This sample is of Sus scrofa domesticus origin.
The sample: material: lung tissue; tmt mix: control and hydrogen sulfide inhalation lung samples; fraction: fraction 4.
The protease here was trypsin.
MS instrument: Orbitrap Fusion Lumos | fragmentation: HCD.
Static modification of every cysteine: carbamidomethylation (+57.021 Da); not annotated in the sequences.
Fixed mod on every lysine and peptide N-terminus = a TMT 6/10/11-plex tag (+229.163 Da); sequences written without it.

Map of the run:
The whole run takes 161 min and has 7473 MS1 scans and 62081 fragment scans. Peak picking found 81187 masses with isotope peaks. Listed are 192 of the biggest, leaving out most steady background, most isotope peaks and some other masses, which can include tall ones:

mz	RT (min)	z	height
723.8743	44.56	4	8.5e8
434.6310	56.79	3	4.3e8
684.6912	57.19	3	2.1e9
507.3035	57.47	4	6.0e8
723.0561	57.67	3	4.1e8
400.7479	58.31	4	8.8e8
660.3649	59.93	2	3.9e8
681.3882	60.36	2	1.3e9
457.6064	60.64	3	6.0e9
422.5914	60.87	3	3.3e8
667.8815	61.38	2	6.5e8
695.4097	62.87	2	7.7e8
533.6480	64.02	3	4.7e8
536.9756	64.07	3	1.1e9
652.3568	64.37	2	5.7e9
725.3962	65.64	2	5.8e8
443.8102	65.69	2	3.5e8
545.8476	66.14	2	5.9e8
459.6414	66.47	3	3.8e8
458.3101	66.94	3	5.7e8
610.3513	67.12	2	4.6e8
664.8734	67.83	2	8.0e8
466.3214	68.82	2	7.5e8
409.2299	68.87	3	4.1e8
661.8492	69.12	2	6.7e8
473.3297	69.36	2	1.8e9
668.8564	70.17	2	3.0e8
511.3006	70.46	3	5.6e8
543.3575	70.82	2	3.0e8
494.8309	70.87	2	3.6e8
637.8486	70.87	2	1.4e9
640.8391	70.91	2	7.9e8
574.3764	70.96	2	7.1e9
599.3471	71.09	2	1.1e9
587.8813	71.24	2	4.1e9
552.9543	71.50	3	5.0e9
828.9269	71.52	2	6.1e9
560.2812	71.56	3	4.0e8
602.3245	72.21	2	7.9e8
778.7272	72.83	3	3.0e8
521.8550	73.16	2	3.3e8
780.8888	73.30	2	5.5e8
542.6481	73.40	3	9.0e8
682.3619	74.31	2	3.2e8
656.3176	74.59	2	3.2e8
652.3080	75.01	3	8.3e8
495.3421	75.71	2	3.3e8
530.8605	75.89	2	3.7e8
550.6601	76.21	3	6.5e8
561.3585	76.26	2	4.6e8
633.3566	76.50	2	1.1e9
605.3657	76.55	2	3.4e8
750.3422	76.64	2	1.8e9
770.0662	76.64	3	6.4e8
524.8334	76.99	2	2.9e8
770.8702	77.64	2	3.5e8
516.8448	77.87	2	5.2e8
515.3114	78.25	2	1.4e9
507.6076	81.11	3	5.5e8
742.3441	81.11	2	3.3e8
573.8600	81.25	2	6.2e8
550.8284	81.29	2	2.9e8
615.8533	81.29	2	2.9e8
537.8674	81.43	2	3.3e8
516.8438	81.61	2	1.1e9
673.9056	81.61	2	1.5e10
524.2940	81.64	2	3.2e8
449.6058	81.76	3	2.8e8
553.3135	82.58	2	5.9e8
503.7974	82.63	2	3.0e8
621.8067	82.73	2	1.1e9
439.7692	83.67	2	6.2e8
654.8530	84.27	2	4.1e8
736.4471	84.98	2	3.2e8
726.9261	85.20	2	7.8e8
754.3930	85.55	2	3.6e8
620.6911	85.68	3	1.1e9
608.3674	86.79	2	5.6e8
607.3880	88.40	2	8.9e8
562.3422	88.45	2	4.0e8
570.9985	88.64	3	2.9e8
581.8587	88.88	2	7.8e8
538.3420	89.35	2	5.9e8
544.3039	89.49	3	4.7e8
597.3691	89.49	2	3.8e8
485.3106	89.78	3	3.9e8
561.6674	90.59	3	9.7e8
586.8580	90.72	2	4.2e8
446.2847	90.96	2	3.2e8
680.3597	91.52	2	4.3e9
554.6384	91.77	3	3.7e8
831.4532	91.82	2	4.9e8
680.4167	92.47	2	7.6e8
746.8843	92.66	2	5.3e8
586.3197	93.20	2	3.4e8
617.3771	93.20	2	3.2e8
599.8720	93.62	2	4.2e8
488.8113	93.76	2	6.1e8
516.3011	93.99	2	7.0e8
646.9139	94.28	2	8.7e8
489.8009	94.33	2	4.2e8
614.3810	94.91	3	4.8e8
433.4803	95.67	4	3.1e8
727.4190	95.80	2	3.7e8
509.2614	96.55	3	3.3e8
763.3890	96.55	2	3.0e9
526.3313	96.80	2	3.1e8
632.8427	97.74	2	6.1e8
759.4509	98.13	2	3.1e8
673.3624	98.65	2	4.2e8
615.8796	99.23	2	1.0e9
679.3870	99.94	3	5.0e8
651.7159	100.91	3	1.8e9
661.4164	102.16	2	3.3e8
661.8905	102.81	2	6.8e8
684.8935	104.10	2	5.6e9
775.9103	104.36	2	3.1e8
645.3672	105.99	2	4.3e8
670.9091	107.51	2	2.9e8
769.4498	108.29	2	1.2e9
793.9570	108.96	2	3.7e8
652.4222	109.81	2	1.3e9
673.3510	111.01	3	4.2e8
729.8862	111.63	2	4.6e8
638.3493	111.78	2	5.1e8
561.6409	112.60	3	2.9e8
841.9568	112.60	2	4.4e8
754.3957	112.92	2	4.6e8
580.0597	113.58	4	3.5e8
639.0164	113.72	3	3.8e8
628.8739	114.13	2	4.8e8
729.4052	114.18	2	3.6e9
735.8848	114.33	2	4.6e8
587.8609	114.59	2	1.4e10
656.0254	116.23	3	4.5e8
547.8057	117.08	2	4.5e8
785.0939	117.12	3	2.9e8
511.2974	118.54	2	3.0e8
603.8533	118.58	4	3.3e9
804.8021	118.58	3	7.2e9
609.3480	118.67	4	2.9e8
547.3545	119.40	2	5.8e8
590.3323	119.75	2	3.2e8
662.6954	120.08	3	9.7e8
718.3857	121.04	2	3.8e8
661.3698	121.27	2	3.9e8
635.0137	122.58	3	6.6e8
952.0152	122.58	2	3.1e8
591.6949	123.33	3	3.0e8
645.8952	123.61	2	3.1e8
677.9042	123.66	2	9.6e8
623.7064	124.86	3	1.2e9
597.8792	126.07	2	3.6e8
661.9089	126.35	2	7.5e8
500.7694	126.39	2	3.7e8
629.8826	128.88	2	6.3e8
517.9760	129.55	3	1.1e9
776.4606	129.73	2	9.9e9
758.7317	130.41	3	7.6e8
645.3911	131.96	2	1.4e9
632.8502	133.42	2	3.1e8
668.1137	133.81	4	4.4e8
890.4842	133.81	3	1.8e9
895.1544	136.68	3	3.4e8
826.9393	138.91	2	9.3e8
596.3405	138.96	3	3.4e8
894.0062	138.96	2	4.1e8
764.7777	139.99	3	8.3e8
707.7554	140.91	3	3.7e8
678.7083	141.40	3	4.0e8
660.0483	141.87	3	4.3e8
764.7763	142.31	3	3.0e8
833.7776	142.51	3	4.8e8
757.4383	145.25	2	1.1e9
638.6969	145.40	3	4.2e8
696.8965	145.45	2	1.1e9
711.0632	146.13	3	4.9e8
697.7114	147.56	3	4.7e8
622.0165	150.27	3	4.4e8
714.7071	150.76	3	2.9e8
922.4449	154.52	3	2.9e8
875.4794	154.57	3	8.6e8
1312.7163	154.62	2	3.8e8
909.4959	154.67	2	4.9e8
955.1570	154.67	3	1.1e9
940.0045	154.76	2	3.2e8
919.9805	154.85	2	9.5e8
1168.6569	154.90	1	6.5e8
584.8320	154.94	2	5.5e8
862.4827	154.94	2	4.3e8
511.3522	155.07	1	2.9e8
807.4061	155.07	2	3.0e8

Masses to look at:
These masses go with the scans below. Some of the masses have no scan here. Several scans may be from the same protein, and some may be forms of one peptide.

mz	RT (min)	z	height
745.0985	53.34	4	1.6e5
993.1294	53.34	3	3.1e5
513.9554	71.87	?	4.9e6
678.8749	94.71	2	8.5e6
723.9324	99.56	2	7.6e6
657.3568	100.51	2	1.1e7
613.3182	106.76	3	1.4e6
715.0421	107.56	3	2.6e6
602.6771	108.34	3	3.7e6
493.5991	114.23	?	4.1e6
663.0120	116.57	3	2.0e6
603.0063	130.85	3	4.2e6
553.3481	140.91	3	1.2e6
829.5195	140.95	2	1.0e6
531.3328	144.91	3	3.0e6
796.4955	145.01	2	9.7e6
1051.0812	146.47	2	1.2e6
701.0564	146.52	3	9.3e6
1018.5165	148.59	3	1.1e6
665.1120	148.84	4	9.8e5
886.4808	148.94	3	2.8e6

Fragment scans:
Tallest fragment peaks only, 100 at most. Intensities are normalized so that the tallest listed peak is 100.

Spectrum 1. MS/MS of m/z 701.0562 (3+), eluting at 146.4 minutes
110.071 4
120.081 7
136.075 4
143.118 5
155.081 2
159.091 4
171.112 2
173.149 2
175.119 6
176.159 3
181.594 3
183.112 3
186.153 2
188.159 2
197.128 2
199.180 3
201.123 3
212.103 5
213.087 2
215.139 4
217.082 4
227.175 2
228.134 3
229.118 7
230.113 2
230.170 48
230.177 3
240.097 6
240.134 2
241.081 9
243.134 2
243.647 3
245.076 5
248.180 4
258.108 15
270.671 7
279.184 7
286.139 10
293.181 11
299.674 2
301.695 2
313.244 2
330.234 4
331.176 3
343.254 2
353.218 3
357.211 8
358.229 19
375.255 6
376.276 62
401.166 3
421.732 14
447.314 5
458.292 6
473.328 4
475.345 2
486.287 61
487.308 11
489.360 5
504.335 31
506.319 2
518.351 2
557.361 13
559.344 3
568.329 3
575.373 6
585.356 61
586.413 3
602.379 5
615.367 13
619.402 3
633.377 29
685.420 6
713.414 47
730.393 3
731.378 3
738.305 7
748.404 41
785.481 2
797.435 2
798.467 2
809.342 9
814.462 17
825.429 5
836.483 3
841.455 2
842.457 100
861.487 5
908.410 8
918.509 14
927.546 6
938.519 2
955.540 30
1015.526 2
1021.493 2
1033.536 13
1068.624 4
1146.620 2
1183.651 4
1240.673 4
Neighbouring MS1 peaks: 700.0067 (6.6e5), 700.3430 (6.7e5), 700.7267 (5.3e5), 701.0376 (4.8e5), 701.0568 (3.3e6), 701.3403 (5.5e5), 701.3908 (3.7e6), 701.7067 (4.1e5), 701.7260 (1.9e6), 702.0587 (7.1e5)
Call: QQVQELLDGLDEQK, 99%
Assigned peaks: 842.457 = b5; 376.276 = y1; 585.356 = b3; 486.287 = b2; 230.170 = tag ion; 713.414 = b4; 748.404 = y4; 504.335 = y2; 955.540 = b6; 633.377 = y3; 358.229 = b1; 814.462 = a5; 258.108 = int QE; 918.509 = y6; 557.361 = a3; 1033.536 = y7; 615.367 = y3-H2O; 487.308 = y2-NH3; 286.139 = int LDG; 229.118 = int LD; 927.546 = a6; 458.292 = a2; 685.420 = a4; 240.097 = int QE-H2O; 245.076 = int DE; 861.487 = y5; 825.429 = b5-NH3; 143.118 = int GL-CO; 1183.651 = b8; 1240.673 = b9; 217.082 = int DE-CO; 1068.624 = b7; 330.234 = a1; 215.139 = int EL-CO; 730.393 = y4-H2O; 199.180 = int LL-CO; 568.329 = b3-NH3; 731.378 = y4-NH3; 228.134 = int QV; 201.123 = int LD-CO; 401.166 = int DGLD; 1015.526 = y7-H2O; 1146.620 = y8; 227.175 = int LL; 171.112 = int GL; 938.519 = b6-NH3; 243.134 = int EL; 230.113 = int QE-CO

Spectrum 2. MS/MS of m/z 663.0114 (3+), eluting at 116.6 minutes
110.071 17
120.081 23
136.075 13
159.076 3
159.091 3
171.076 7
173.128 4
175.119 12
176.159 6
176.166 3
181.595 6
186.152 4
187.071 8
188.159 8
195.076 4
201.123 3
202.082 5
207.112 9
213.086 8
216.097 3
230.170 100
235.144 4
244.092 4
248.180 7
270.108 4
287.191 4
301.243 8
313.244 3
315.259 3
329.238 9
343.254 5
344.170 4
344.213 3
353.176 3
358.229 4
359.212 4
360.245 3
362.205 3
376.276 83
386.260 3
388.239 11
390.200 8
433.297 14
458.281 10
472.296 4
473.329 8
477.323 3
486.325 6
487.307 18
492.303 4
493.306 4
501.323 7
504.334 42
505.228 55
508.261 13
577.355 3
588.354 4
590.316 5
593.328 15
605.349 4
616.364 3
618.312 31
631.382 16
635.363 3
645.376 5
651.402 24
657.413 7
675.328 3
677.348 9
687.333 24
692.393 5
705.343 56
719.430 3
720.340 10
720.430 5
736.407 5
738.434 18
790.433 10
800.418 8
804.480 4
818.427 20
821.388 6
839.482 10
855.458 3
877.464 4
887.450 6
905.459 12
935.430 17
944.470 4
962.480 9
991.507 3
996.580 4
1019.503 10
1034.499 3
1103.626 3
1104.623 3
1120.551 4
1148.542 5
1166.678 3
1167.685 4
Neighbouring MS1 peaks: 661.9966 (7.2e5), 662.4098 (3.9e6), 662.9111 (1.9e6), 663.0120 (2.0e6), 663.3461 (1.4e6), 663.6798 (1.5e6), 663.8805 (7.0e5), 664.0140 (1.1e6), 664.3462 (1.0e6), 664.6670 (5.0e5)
Call: CDLSLSGGETSFQK, 99%
Assigned peaks: 230.170 = tag ion; 376.276 = y1; 705.343 = b4; 505.228 = b2; 504.334 = y2; 618.312 = b3; 651.402 = y3; 687.333 = b4-H2O; 120.081 = F immonium; 818.427 = b5; 487.307 = y2-NH3; 738.434 = y4; 905.459 = b6; 1019.503 = b8; 839.482 = y5; 790.433 = a5; 677.348 = a4; 962.480 = b7; 187.071 = int GE; 800.418 = b5-H2O; 390.200 = b1; 887.450 = b6-H2O; 486.325 = y2-H2O; 720.430 = y4-H2O; 202.082 = int SGG; 1148.542 = b9; 590.316 = a3; 244.092 = int GGE; 1120.551 = a9; 173.128 = int LS-CO; 944.470 = b7-H2O; 877.464 = a6; 201.123 = int LS; 159.076 = int GE-CO; 991.507 = a8; 362.205 = a1

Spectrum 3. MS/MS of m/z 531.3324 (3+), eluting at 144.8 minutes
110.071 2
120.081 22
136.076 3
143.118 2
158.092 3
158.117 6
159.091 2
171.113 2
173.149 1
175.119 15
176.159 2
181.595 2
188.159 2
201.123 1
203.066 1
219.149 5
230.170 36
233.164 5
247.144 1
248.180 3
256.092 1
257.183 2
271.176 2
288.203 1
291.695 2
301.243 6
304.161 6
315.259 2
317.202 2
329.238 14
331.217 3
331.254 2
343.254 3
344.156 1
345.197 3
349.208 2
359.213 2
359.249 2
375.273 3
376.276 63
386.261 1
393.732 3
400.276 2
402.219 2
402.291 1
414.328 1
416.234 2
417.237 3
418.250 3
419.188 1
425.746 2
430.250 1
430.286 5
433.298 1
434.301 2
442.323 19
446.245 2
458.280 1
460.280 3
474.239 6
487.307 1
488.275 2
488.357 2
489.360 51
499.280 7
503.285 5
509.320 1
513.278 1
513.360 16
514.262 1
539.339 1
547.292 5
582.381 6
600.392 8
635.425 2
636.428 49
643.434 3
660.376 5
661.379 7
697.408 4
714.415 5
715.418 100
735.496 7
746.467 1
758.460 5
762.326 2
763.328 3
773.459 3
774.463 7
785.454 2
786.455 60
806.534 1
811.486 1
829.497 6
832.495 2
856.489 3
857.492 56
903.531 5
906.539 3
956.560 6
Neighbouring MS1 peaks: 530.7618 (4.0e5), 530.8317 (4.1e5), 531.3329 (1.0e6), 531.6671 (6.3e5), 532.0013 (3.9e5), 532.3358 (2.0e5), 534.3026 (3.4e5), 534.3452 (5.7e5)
Call: VLASDAAVFLK, 99%
Assigned peaks: 715.418 = b5; 376.276 = y1; 786.455 = b6; 857.492 = b7; 489.360 = y2; 636.428 = y3; 230.170 = tag ion; 120.081 = F immonium; 442.323 = b2; 513.360 = b3; 329.238 = b1; 600.392 = b4; 735.496 = y4; 956.560 = b8; 829.497 = a7; 301.243 = a1; 582.381 = b4-H2O; 758.460 = a6; 219.149 = int VF-CO; 697.408 = b5-H2O; 143.118 = int AV-CO; 359.249 = y1-NH3; 171.113 = int AV; 203.066 = int SD; 806.534 = y5; 247.144 = int VF; 414.328 = a2

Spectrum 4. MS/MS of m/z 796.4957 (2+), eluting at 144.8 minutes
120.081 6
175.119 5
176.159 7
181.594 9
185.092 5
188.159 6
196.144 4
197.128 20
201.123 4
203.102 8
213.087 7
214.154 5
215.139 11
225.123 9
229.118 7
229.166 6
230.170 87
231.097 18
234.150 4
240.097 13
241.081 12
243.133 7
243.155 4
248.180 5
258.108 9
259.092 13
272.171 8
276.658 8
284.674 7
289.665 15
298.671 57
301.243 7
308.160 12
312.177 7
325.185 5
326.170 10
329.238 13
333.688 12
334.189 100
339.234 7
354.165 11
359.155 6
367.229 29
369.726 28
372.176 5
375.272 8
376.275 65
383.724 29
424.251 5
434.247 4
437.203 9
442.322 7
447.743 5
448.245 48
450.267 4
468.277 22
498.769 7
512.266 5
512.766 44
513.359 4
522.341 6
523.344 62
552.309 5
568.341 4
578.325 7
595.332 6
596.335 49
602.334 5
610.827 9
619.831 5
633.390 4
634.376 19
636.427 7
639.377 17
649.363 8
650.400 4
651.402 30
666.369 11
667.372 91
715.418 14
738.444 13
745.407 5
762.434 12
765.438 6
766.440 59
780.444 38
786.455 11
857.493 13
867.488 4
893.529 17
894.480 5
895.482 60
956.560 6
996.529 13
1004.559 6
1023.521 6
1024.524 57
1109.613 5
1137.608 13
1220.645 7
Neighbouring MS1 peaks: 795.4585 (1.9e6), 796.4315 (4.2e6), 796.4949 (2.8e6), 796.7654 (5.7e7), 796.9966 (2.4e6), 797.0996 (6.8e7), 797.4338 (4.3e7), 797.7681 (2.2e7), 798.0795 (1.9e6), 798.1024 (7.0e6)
The same neutral mass as scan 3, in a different charge state and at about the same time. Shared peaks include scan 3's b2, b3, b5, b6, b7, b8, y1 and y3.
Call: VLASDAAVFLK, 85%
Assigned peaks: 230.170 = tag ion; 376.275 = y1; 715.418 = b5; 329.238 = b1; 857.493 = b7; 786.455 = b6; 301.243 = a1; 442.322 = b2; 636.427 = y3; 120.081 = F immonium; 956.560 = b8; 513.359 = b3
Probably co-isolated: HTQAVEELTEQLEQFK, charge 3, m/z 796.77; its peaks: 468.277 = b2; 523.344 = y2; 596.335 = b3; 651.402 = y3; 667.372 = b4; 766.440 = b5; 780.444 = y4; 893.529 = y5; 895.482 = b6; 1024.524 = b7; 1137.608 = b8

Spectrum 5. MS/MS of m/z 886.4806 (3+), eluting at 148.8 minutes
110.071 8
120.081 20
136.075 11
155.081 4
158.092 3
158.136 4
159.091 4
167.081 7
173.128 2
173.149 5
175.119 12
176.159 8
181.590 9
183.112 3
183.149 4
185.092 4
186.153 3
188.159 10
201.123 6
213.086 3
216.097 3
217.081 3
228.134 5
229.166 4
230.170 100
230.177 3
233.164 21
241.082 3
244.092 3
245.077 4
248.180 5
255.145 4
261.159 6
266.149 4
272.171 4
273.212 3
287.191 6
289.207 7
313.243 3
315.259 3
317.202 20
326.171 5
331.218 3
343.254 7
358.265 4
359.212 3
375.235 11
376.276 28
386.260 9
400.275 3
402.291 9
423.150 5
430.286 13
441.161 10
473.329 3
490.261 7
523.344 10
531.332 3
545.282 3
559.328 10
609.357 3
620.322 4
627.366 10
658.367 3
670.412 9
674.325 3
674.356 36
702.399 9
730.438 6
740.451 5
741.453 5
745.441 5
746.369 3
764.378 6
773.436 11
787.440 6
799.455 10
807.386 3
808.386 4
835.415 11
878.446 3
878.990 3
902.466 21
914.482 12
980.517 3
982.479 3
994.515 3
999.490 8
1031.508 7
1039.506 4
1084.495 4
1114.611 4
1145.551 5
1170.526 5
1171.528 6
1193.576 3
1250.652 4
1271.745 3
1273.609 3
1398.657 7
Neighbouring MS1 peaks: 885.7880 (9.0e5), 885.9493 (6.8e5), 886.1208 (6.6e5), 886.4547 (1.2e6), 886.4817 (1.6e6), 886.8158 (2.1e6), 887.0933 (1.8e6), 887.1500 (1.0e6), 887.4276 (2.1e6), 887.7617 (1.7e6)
Call: SIEDLDENQLKDEFFK, 99%
Assigned peaks: 230.170 = tag ion; 674.356 = b4; 376.276 = y1; 902.466 = b6; 120.081 = F immonium; 317.202 = b1; 430.286 = b2; 914.482 = y5; 523.344 = y2; 799.455 = y4; 559.328 = b3; 627.366 = y6-H2O^2+; 402.291 = a2; 670.412 = y3; 1031.508 = b7; 289.207 = a1; 787.440 = b5; 1145.551 = b8; 358.265 = y1-H2O; 1273.609 = b9; 994.515 = b13^2+; 531.332 = a3; 1271.745 = y6
Probably co-isolated: QFDGSAFGATYASQPLDESWPR, charge 3, m/z 887.09; its peaks: 175.119 = y1; 272.171 = y2; 545.282 = y4; 620.322 = b3; 674.325 = y5; 764.378 = b5; 835.415 = b6; 982.479 = b7; 999.490 = y8; 1039.506 = b8

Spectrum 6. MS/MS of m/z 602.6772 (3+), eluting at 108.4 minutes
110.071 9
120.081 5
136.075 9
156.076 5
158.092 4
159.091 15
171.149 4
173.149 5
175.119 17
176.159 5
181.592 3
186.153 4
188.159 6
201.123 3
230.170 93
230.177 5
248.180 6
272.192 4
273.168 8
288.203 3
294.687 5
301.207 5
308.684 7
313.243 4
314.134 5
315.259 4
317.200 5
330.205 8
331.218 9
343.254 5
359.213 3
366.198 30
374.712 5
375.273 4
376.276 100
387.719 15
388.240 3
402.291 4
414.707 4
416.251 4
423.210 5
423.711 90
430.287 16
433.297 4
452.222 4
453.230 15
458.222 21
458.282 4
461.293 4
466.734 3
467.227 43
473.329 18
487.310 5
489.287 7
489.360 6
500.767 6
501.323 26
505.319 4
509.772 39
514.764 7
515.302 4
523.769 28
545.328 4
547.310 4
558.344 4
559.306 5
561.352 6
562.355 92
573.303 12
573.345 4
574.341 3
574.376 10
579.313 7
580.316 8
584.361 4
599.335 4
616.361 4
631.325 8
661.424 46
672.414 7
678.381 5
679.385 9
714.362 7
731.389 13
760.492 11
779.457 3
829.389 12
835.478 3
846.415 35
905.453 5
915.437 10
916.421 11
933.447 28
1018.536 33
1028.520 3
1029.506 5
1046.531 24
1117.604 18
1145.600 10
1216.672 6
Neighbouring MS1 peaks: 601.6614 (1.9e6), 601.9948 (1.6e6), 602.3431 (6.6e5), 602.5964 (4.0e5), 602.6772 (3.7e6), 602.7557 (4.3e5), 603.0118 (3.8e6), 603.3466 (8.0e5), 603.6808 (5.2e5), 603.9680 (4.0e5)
Call: RTEDDSLVVWK, 99%
Assigned peaks: 376.276 = y1; 230.170 = tag ion; 562.355 = y2; 423.711 = b5^2+; 661.424 = y3; 467.227 = b6^2+; 846.415 = b5; 1018.536 = a7; 366.198 = b4^2+; 933.447 = b6; 523.769 = b7^2+; 1046.531 = b7; 458.222 = b6-H2O^2+; 1117.604 = a8; 159.091 = W immonium; 731.389 = b4; 829.389 = b5-NH3; 573.303 = b8^2+; 760.492 = y4; 916.421 = b6-NH3; 1145.600 = b8; 915.437 = b6-H2O; 331.218 = y3^2+; 273.168 = y2-NH3^2+; 514.764 = b7-H2O^2+; 308.684 = b3^2+; 714.362 = b4-NH3; 905.453 = a6; 1029.506 = b7-NH3; 599.335 = b3-NH3; 616.361 = b3; 414.707 = b5-H2O^2+; 545.328 = y2-NH3; 201.123 = int SL; 1028.520 = b7-H2O

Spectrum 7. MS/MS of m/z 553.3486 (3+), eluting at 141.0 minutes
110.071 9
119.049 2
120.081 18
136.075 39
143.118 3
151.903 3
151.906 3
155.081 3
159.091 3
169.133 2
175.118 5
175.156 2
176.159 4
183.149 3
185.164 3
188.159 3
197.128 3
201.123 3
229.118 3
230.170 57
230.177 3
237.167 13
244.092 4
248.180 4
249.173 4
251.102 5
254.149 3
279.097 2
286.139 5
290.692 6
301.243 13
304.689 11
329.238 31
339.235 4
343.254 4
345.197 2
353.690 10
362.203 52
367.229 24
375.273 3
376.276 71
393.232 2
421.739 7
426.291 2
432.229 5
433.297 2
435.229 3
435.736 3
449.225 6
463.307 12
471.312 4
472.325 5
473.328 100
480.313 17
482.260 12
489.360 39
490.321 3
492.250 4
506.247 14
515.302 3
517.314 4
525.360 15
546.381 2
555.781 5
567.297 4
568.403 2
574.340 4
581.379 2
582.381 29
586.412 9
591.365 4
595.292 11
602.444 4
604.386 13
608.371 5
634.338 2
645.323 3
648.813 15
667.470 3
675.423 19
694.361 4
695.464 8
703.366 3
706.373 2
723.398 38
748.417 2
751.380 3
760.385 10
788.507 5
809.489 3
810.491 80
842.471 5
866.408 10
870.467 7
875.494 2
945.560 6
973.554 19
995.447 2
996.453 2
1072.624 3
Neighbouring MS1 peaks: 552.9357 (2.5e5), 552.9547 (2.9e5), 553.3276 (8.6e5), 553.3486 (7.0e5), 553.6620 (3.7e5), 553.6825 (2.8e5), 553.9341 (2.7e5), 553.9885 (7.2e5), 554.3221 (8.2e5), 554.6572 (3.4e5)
Call: VPVGIDYVIPK, 99%
Assigned peaks: 473.328 = y2; 810.491 = b6; 376.276 = y1; 230.170 = tag ion; 136.075 = Y immonium; 329.238 = b1; 582.381 = b4; 973.554 = b7; 525.360 = b3; 237.167 = y2^2+; 301.243 = a1; 482.260 = int PVGID; 586.412 = y3; 695.464 = b5; 945.560 = y6-H2O; 251.102 = int DY-CO; 286.139 = int GID; 645.323 = int PVGIDY; 197.128 = int PV; 667.470 = y4-H2O; 254.149 = int PVG; 229.118 = int ID; 1072.624 = b8; 201.123 = int ID-CO; 426.291 = b2; 169.133 = int PV-CO; 568.403 = y3-H2O; 279.097 = int DY

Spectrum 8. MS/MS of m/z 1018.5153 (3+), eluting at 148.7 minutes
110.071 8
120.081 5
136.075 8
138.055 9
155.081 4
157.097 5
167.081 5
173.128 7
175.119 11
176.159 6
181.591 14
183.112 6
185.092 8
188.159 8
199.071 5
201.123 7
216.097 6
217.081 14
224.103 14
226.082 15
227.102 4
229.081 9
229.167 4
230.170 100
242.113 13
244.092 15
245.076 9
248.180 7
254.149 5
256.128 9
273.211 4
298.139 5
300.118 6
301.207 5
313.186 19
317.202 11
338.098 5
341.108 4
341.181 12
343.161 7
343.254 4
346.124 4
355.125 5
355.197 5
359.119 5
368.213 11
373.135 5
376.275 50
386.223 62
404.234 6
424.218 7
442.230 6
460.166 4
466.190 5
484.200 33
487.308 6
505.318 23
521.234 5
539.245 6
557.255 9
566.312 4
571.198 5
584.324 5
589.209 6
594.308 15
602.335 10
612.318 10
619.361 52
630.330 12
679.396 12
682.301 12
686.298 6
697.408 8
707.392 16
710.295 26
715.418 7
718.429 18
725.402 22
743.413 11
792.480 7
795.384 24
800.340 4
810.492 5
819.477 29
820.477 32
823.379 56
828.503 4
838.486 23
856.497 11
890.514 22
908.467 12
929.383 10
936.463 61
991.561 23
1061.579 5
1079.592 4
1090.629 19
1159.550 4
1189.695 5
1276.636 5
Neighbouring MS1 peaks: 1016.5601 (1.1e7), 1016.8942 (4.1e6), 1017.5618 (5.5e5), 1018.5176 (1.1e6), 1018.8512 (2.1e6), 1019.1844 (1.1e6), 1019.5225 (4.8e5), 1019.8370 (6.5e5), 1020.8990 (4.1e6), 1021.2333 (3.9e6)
Call: SS(ph)PEILPSGVTDENEVVTATVNEK, 98%
Assigned peaks: 230.170 = tag ion; 386.223 = b2-H3PO4; 936.463 = b6; 823.379 = b5; 619.361 = y3; 376.275 = y1; 484.200 = b2; 819.477 = y5; 710.295 = b4; 795.384 = a5; 505.318 = y2; 991.561 = y7; 838.486 = b6-H3PO4; 890.514 = y6; 725.402 = b5-H3PO4; 1090.629 = y8; 718.429 = y4; 244.092 = int EN; 226.082 = int EN-H2O; 224.103 = int PSG-H2O; 217.081 = int TD; 242.113 = int PSG; 908.467 = a6; 341.181 = int PSGV; 682.301 = a4; 317.202 = b1; 612.318 = b4-H3PO4; 602.335 = y3-NH3; 557.255 = int PSGVTD; 245.076 = int DE; 185.092 = int PS; 201.123 = int VT; 173.128 = int VT-CO; 343.161 = int NEV; 216.097 = int EN-CO; 442.230 = int NEVV; 487.308 = y2-H2O; 183.112 = int VT-H2O; 355.197 = int LPSG; 167.081 = int PS-H2O; 1189.695 = y9; 373.135 = int ENE; 157.097 = int GV; 199.071 = int TD-H2O; 466.190 = b2-H2O; 1276.636 = b10; 359.119 = int DEN; 355.125 = int ENE-H2O; 227.102 = int PE; 346.124 = int TDE; 341.108 = int DEN-H2O; 1079.592 = b9-H3PO4; 460.166 = int TDEN; 1159.550 = b9-H2O

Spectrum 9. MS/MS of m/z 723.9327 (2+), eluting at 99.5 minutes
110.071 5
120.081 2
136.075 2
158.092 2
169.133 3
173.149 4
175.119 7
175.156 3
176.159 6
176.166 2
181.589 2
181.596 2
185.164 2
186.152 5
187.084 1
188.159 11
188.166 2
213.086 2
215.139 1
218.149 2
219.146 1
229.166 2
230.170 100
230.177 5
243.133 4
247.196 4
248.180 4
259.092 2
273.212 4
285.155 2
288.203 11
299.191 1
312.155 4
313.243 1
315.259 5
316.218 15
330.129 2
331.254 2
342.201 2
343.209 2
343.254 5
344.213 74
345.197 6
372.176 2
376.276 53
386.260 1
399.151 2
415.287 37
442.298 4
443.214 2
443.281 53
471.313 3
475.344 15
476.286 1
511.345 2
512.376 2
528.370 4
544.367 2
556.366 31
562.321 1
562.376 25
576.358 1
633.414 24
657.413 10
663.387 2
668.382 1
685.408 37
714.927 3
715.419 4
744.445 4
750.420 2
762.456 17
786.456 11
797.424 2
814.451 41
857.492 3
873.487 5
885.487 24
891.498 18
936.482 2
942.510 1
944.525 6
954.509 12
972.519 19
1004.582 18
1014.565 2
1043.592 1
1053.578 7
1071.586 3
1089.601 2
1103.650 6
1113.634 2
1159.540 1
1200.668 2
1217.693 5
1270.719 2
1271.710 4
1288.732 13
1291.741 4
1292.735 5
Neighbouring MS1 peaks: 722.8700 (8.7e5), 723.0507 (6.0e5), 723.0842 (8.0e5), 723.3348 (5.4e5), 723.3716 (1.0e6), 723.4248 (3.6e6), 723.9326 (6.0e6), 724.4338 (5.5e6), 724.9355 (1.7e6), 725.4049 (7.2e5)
Call: NVLEEASVK, 99%
Assigned peaks: 230.170 = tag ion; 344.213 = b1; 376.276 = y1; 443.281 = b2; 814.451 = b5; 415.287 = a2; 685.408 = b4; 556.366 = b3; 562.376 = y3; 885.487 = b6; 633.414 = y4; 972.519 = b7; 1004.582 = y7; 891.498 = y6; 762.456 = y5; 316.218 = a1; 475.344 = y2; 954.509 = b7-H2O; 786.456 = a5; 657.413 = a4; 1053.578 = b8-H2O; 1103.650 = y8; 944.525 = a7; 873.487 = y6-H2O; 528.370 = a3; 744.445 = y5-H2O; 243.133 = int LE; 715.419 = precursor-NH3^2+; 857.492 = a6; 714.927 = precursor-H2O^2+; 1071.586 = b8; 797.424 = b5-NH3; 372.176 = int LEE; 544.367 = y3-H2O; 443.214 = int LEEA; 342.201 = int VLE; 259.092 = int EE; 330.129 = int EEA; 668.382 = b4-NH3; 1043.592 = a8; 215.139 = int LE-CO

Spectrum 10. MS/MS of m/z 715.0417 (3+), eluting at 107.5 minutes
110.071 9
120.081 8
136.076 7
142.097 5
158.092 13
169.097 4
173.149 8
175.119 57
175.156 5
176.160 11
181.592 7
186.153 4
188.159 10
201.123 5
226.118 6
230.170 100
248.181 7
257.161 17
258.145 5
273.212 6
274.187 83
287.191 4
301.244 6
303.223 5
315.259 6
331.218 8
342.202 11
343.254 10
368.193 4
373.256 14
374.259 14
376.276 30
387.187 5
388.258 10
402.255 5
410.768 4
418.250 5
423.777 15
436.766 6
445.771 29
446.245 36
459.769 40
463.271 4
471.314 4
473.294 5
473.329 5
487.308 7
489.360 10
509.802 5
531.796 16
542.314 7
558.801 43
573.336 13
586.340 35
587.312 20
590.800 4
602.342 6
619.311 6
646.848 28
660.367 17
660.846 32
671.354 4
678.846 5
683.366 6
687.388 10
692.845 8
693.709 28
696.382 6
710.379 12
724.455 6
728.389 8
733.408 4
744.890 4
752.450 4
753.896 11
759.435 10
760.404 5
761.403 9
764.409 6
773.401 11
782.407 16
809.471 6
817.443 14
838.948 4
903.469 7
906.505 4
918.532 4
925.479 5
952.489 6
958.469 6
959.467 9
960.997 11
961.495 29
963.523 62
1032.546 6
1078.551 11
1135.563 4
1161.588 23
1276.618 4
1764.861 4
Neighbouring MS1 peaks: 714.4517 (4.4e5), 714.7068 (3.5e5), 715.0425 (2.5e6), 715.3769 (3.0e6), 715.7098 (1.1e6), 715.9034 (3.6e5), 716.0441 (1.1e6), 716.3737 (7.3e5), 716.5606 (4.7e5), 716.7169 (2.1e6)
Call: TDKDM(ox)DGFVSGLEVR, 99%
Assigned peaks: 230.170 = tag ion; 274.187 = y2; 963.523 = y9; 175.119 = y1; 459.769 = b4^2+; 446.245 = b2; 693.709 = precursor-CH4SO^3+; 1161.588 = y11-CH4SO; 257.161 = y2-NH3; 660.367 = y6; 158.092 = y1-NH3; 573.336 = y5; 1078.551 = y10; 342.202 = int LEV; 759.435 = y7; 692.845 = b8^2+; 331.218 = b1; 120.081 = F immonium; 619.311 = b7^2+; 303.223 = a1; 418.250 = a2; 258.145 = int SGL; 387.187 = int SGLE; 402.255 = b3^2+; 918.532 = b4; 906.505 = y8; 590.800 = b6^2+; 1276.618 = y12-CH4SO

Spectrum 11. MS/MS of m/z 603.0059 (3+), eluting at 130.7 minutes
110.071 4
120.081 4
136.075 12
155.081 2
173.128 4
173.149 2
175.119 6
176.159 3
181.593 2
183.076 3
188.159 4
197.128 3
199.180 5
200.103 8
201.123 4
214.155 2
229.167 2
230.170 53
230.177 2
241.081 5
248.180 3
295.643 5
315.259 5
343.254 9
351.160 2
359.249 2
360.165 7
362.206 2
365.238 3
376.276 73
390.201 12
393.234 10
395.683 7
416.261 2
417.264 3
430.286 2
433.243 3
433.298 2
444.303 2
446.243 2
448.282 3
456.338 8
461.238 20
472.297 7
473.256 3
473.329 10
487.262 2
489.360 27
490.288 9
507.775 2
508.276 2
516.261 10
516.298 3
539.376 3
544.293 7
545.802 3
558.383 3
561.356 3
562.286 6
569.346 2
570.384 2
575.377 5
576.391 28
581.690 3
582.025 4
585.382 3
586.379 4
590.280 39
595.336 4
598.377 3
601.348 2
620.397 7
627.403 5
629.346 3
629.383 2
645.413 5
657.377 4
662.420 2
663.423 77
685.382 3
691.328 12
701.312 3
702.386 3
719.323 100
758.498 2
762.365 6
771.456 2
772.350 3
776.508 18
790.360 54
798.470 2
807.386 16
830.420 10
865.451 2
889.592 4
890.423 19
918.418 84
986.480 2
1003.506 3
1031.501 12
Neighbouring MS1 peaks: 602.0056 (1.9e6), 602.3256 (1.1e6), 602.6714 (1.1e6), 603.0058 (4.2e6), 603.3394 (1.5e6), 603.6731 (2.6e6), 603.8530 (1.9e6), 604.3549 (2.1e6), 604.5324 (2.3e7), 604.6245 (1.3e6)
Call: CAEEAQLISSLK, 99%
Assigned peaks: 719.323 = b4; 918.418 = b6; 663.423 = y4; 376.276 = y1; 790.360 = b5; 230.170 = tag ion; 590.280 = b3; 576.391 = y3; 489.360 = y2; 461.238 = b2; 890.423 = a6; 776.508 = y5; 691.328 = a4; 1031.501 = b7; 390.201 = b1; 200.103 = int AQ; 762.365 = a5; 562.286 = a3; 645.413 = y4-H2O; 173.128 = int IS-CO; 201.123 = int IS; 889.592 = y6; 701.312 = b4-H2O; 558.383 = y3-H2O; 772.350 = b5-H2O; 1003.506 = a7; 433.243 = a2; 362.206 = a1; 359.249 = y1-NH3; 758.498 = y5-H2O

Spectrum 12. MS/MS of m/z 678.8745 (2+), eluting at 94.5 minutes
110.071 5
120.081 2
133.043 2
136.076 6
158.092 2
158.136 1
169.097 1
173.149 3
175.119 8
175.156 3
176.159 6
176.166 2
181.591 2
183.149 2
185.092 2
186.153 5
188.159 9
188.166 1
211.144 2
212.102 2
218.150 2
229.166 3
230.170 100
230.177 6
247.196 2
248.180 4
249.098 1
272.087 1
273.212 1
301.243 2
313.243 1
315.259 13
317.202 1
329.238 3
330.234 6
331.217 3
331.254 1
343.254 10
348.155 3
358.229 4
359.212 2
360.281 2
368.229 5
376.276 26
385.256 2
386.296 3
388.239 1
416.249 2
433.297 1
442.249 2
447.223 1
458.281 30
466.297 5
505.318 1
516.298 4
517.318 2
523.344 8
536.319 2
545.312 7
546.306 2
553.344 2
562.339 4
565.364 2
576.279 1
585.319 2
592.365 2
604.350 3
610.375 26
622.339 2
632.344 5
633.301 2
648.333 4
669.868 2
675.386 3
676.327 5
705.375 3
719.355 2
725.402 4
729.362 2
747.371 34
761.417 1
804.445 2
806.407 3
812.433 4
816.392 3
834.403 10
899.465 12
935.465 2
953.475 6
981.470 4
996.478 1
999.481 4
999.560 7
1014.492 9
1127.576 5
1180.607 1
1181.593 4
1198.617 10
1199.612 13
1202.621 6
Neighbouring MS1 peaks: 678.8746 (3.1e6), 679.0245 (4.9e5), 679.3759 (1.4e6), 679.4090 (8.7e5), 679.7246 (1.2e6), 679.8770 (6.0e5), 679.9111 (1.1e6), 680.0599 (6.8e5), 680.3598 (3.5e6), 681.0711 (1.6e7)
Call: LDSSDSFK, 99%
Assigned peaks: 230.170 = tag ion; 747.371 = b5; 458.281 = b2; 376.276 = y1; 610.375 = y3; 315.259 = a1; 899.465 = y6; 343.254 = b1; 834.403 = b6; 1014.492 = y7; 523.344 = y2; 545.312 = b3; 953.475 = a7; 632.344 = b4; 812.433 = y5; 981.470 = b7; 725.402 = y4; 806.407 = a6; 816.392 = b6-H2O; 604.350 = a4; 517.318 = a3; 120.081 = F immonium; 669.868 = precursor-H2O^2+; 592.365 = y3-H2O; 729.362 = b5-H2O; 996.478 = y7-H2O
Probably co-isolated: QPSYVPAPLR, charge 2, m/z 678.90; its peaks: 175.119 = y1; 385.256 = y3; 553.344 = y5; 705.375 = b4; 804.445 = b5; 999.560 = y9

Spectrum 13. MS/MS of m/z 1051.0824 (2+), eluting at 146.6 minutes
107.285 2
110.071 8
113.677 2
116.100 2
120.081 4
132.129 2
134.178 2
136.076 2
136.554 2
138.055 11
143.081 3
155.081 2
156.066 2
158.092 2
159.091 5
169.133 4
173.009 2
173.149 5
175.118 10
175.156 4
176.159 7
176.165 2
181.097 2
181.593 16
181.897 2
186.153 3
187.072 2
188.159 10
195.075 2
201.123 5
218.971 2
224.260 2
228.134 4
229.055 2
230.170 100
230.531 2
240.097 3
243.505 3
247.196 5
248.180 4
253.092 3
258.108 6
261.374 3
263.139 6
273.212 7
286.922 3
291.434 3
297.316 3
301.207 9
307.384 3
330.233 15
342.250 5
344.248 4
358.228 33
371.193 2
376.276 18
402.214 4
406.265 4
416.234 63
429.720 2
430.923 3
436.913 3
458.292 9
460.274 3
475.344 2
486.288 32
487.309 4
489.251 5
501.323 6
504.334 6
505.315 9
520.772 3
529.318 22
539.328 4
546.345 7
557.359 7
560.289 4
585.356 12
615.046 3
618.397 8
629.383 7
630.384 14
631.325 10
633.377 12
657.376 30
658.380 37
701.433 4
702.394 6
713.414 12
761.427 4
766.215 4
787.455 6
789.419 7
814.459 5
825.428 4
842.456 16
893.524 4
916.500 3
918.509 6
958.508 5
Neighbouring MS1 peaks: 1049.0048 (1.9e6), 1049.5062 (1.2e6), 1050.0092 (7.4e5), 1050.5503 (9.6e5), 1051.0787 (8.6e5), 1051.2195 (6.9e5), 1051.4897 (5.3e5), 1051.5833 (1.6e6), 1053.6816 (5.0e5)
The same neutral mass as scan 1, in a different charge state and at about the same time. Recurring here: scan 1's b2, b3, b4, b5, y1, y2, y3 and y6.
Call: QQVQELLDGLDEQK, 99%
Assigned peaks: 230.170 = tag ion; 358.228 = b1; 486.288 = b2; 376.276 = y1; 842.456 = b5; 330.233 = a1; 585.356 = b3; 713.414 = b4; 633.377 = y3; 458.292 = a2; 557.359 = a3; 918.509 = y6; 504.334 = y2; 814.459 = a5; 825.428 = b5-NH3; 487.309 = y2-NH3; 371.193 = int QEL

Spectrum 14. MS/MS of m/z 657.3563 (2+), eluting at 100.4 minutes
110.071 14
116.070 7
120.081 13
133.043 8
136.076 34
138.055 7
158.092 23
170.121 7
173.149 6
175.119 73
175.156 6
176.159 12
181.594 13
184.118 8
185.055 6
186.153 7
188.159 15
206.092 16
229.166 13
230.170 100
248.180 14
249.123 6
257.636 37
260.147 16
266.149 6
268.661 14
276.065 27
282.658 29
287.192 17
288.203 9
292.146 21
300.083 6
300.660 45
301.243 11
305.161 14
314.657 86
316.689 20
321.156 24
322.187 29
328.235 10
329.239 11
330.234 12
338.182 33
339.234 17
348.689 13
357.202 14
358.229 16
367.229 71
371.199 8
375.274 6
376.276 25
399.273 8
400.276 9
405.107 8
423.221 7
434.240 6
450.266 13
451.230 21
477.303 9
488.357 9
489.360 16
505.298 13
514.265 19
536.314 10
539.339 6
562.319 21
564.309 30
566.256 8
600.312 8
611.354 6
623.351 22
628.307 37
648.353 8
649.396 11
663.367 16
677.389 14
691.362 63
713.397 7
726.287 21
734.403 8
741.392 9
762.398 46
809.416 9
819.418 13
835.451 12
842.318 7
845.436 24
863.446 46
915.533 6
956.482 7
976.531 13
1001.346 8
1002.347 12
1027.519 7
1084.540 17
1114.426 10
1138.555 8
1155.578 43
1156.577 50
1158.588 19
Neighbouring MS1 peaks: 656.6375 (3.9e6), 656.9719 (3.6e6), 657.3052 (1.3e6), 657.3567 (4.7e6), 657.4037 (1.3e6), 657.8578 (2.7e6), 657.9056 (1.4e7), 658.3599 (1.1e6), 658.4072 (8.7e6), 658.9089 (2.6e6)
Call: GAFGEATLYR, 99%
Assigned peaks: 230.170 = tag ion; 175.119 = y1; 691.362 = b5; 863.446 = b7; 762.398 = b6; 136.076 = Y immonium; 338.182 = y2; 321.156 = y2-NH3; 845.436 = b7-H2O; 158.092 = y1-NH3; 623.351 = y5; 562.319 = b4; 514.265 = y9^2+; 287.192 = b1; 358.229 = b2; 663.367 = a5; 505.298 = b3; 120.081 = F immonium; 976.531 = b8; 330.234 = a2; 835.451 = a7; 809.416 = y7; 477.303 = a3; 734.403 = a6; 648.353 = precursor-H2O^2+; 1027.519 = y9; 956.482 = y8; 434.240 = y3-NH3

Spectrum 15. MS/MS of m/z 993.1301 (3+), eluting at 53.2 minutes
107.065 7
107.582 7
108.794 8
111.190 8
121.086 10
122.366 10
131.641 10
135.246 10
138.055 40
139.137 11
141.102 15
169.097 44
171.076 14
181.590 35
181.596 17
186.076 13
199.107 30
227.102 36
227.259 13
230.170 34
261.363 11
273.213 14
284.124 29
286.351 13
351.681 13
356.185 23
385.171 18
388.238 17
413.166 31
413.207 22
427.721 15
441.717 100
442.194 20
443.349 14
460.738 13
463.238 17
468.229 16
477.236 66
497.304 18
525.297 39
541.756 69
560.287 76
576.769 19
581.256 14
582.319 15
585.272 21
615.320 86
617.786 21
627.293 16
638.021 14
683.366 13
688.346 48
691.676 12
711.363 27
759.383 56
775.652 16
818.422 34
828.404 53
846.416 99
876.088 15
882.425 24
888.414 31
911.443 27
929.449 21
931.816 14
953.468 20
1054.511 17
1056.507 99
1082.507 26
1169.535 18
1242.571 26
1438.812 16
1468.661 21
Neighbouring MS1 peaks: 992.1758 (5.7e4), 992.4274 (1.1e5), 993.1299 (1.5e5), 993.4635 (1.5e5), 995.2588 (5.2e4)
Call: ASHGEGGGAESTAPAPEGEPASGEPAAGSGR, 90%
Assigned peaks: 441.717 = b8^2+; 1056.507 = y12; 615.320 = y7; 541.756 = b10^2+; 477.236 = b9^2+; 169.097 = int AP; 525.297 = b3; 227.102 = int PE; 230.170 = tag ion; 413.166 = int PEGE; 888.414 = y10; 199.107 = int PE-CO; 284.124 = int PEG; 711.363 = b5; 1242.571 = y14; 1082.507 = b10; 882.425 = b8; 356.185 = b5^2+; 413.207 = b7^2+; 1468.661 = y16; 585.272 = b11^2+; 442.194 = int PASGE; 953.468 = b9; 497.304 = a3; 385.171 = int EPAS; 1169.535 = b11; 388.238 = b2; 1054.511 = a10; 468.229 = b9-H2O^2+; 141.102 = int AP-CO; 582.319 = b4; 273.213 = a1; 581.256 = int PAPEGE; 683.366 = a5

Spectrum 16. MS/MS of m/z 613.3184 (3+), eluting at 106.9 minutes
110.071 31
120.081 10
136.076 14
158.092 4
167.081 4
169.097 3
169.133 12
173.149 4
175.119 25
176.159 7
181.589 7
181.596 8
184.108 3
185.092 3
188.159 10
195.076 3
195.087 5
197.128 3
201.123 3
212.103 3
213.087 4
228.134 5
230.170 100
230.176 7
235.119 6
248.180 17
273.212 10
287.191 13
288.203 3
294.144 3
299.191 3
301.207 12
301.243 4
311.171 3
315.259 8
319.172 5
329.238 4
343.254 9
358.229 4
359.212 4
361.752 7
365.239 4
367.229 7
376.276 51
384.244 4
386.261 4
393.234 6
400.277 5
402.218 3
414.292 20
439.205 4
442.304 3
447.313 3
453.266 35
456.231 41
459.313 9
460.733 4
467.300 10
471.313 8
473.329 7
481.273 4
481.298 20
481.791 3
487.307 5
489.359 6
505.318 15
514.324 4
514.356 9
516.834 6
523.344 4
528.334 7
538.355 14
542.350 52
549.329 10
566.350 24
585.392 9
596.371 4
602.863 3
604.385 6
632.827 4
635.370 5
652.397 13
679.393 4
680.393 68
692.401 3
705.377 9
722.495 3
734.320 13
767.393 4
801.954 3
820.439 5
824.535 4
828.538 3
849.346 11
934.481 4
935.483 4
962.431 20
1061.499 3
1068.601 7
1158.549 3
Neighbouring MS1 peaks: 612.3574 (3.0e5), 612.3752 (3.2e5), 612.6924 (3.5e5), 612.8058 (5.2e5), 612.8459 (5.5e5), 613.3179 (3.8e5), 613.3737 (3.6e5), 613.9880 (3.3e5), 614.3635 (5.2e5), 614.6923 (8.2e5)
Call: GPS(-h2o)LNPVLDYDHGSR, 90%
Assigned peaks: 230.170 = tag ion; 680.393 = b5; 456.231 = y4; 453.266 = b3; 110.071 = H immonium; 175.119 = y1; 566.350 = b4; 962.431 = y8; 538.355 = a4; 136.076 = Y immonium; 287.191 = b1; 734.320 = y6; 652.397 = a5; 849.346 = y7; 319.172 = y3; 158.092 = y1-NH3; 384.244 = b2; 439.205 = y4-NH3; 1158.549 = y10; 1061.499 = y9; 311.171 = int NPV

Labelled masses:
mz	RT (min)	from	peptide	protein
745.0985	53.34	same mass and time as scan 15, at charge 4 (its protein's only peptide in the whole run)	ASHGEGGGAESTAPAPEGEPASGEPAAGSGR	FIZ1 (rests on one peptide)
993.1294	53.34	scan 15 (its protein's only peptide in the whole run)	ASHGEGGGAESTAPAPEGEPASGEPAAGSGR	FIZ1 (rests on one peptide)
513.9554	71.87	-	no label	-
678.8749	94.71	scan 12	LDSSDSFK	EPS15
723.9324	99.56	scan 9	NVLEEASVK	EPS15
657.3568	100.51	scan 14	GAFGEATLYR	NEK9
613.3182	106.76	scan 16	GPS(-h2o)LNPVLDYDHGSR	MATR3
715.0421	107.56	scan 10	TDKDM(ox)DGFVSGLEVR	EPS15
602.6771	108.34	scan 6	RTEDDSLVVWK	NEK9
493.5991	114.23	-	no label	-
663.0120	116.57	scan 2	CDLSLSGGETSFQK	Sugar phosphate phosphatase (A0A480QLZ8)
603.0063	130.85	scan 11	CAEEAQLISSLK	EPS15
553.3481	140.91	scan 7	VPVGIDYVIPK	MATR3
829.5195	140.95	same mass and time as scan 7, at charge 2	VPVGIDYVIPK	MATR3
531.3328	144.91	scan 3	VLASDAAVFLK	EPS15
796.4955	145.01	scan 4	VLASDAAVFLK	EPS15
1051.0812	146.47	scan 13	QQVQELLDGLDEQK	EPS15
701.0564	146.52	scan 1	QQVQELLDGLDEQK	EPS15
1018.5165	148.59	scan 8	SS(ph)PEILPSGVTDENEVVTATVNEK	EPS15
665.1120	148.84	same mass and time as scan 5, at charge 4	SIEDLDENQLKDEFFK	a variant or close relative of Sugar phosphate phosphatase (A0A480QLZ8)
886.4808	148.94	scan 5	SIEDLDENQLKDEFFK	a variant or close relative of Sugar phosphate phosphatase (A0A480QLZ8)

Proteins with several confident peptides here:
- Scans 1, 3, 4, 8, 9, 10, 11, 12 and 13: 7 peptides of Epidermal growth factor receptor pathway substrate 15 (EPS15, A0A8D1ZFF2). These scans cover residues 113-123, 352-366, 509-522, 536-547, 679-702, 874-882 and 913-920 of its 1017 residues.
- Scans 2 and 5: 2 peptides of Sugar phosphate phosphatase (A0A480QLZ8) or of its close relatives.
- Scans 6 and 14: 2 peptides of Serine/threonine-protein kinase Nek9 (NEK9, A0A4X1TBE5). These scans cover residues 172-192 of its 1096 residues.
- Scans 7 and 16: 2 peptides of Matrin-3 (MATR3, A0A0B8RVQ4). These scans cover residues 193-207 and 790-800 of its 849 residues.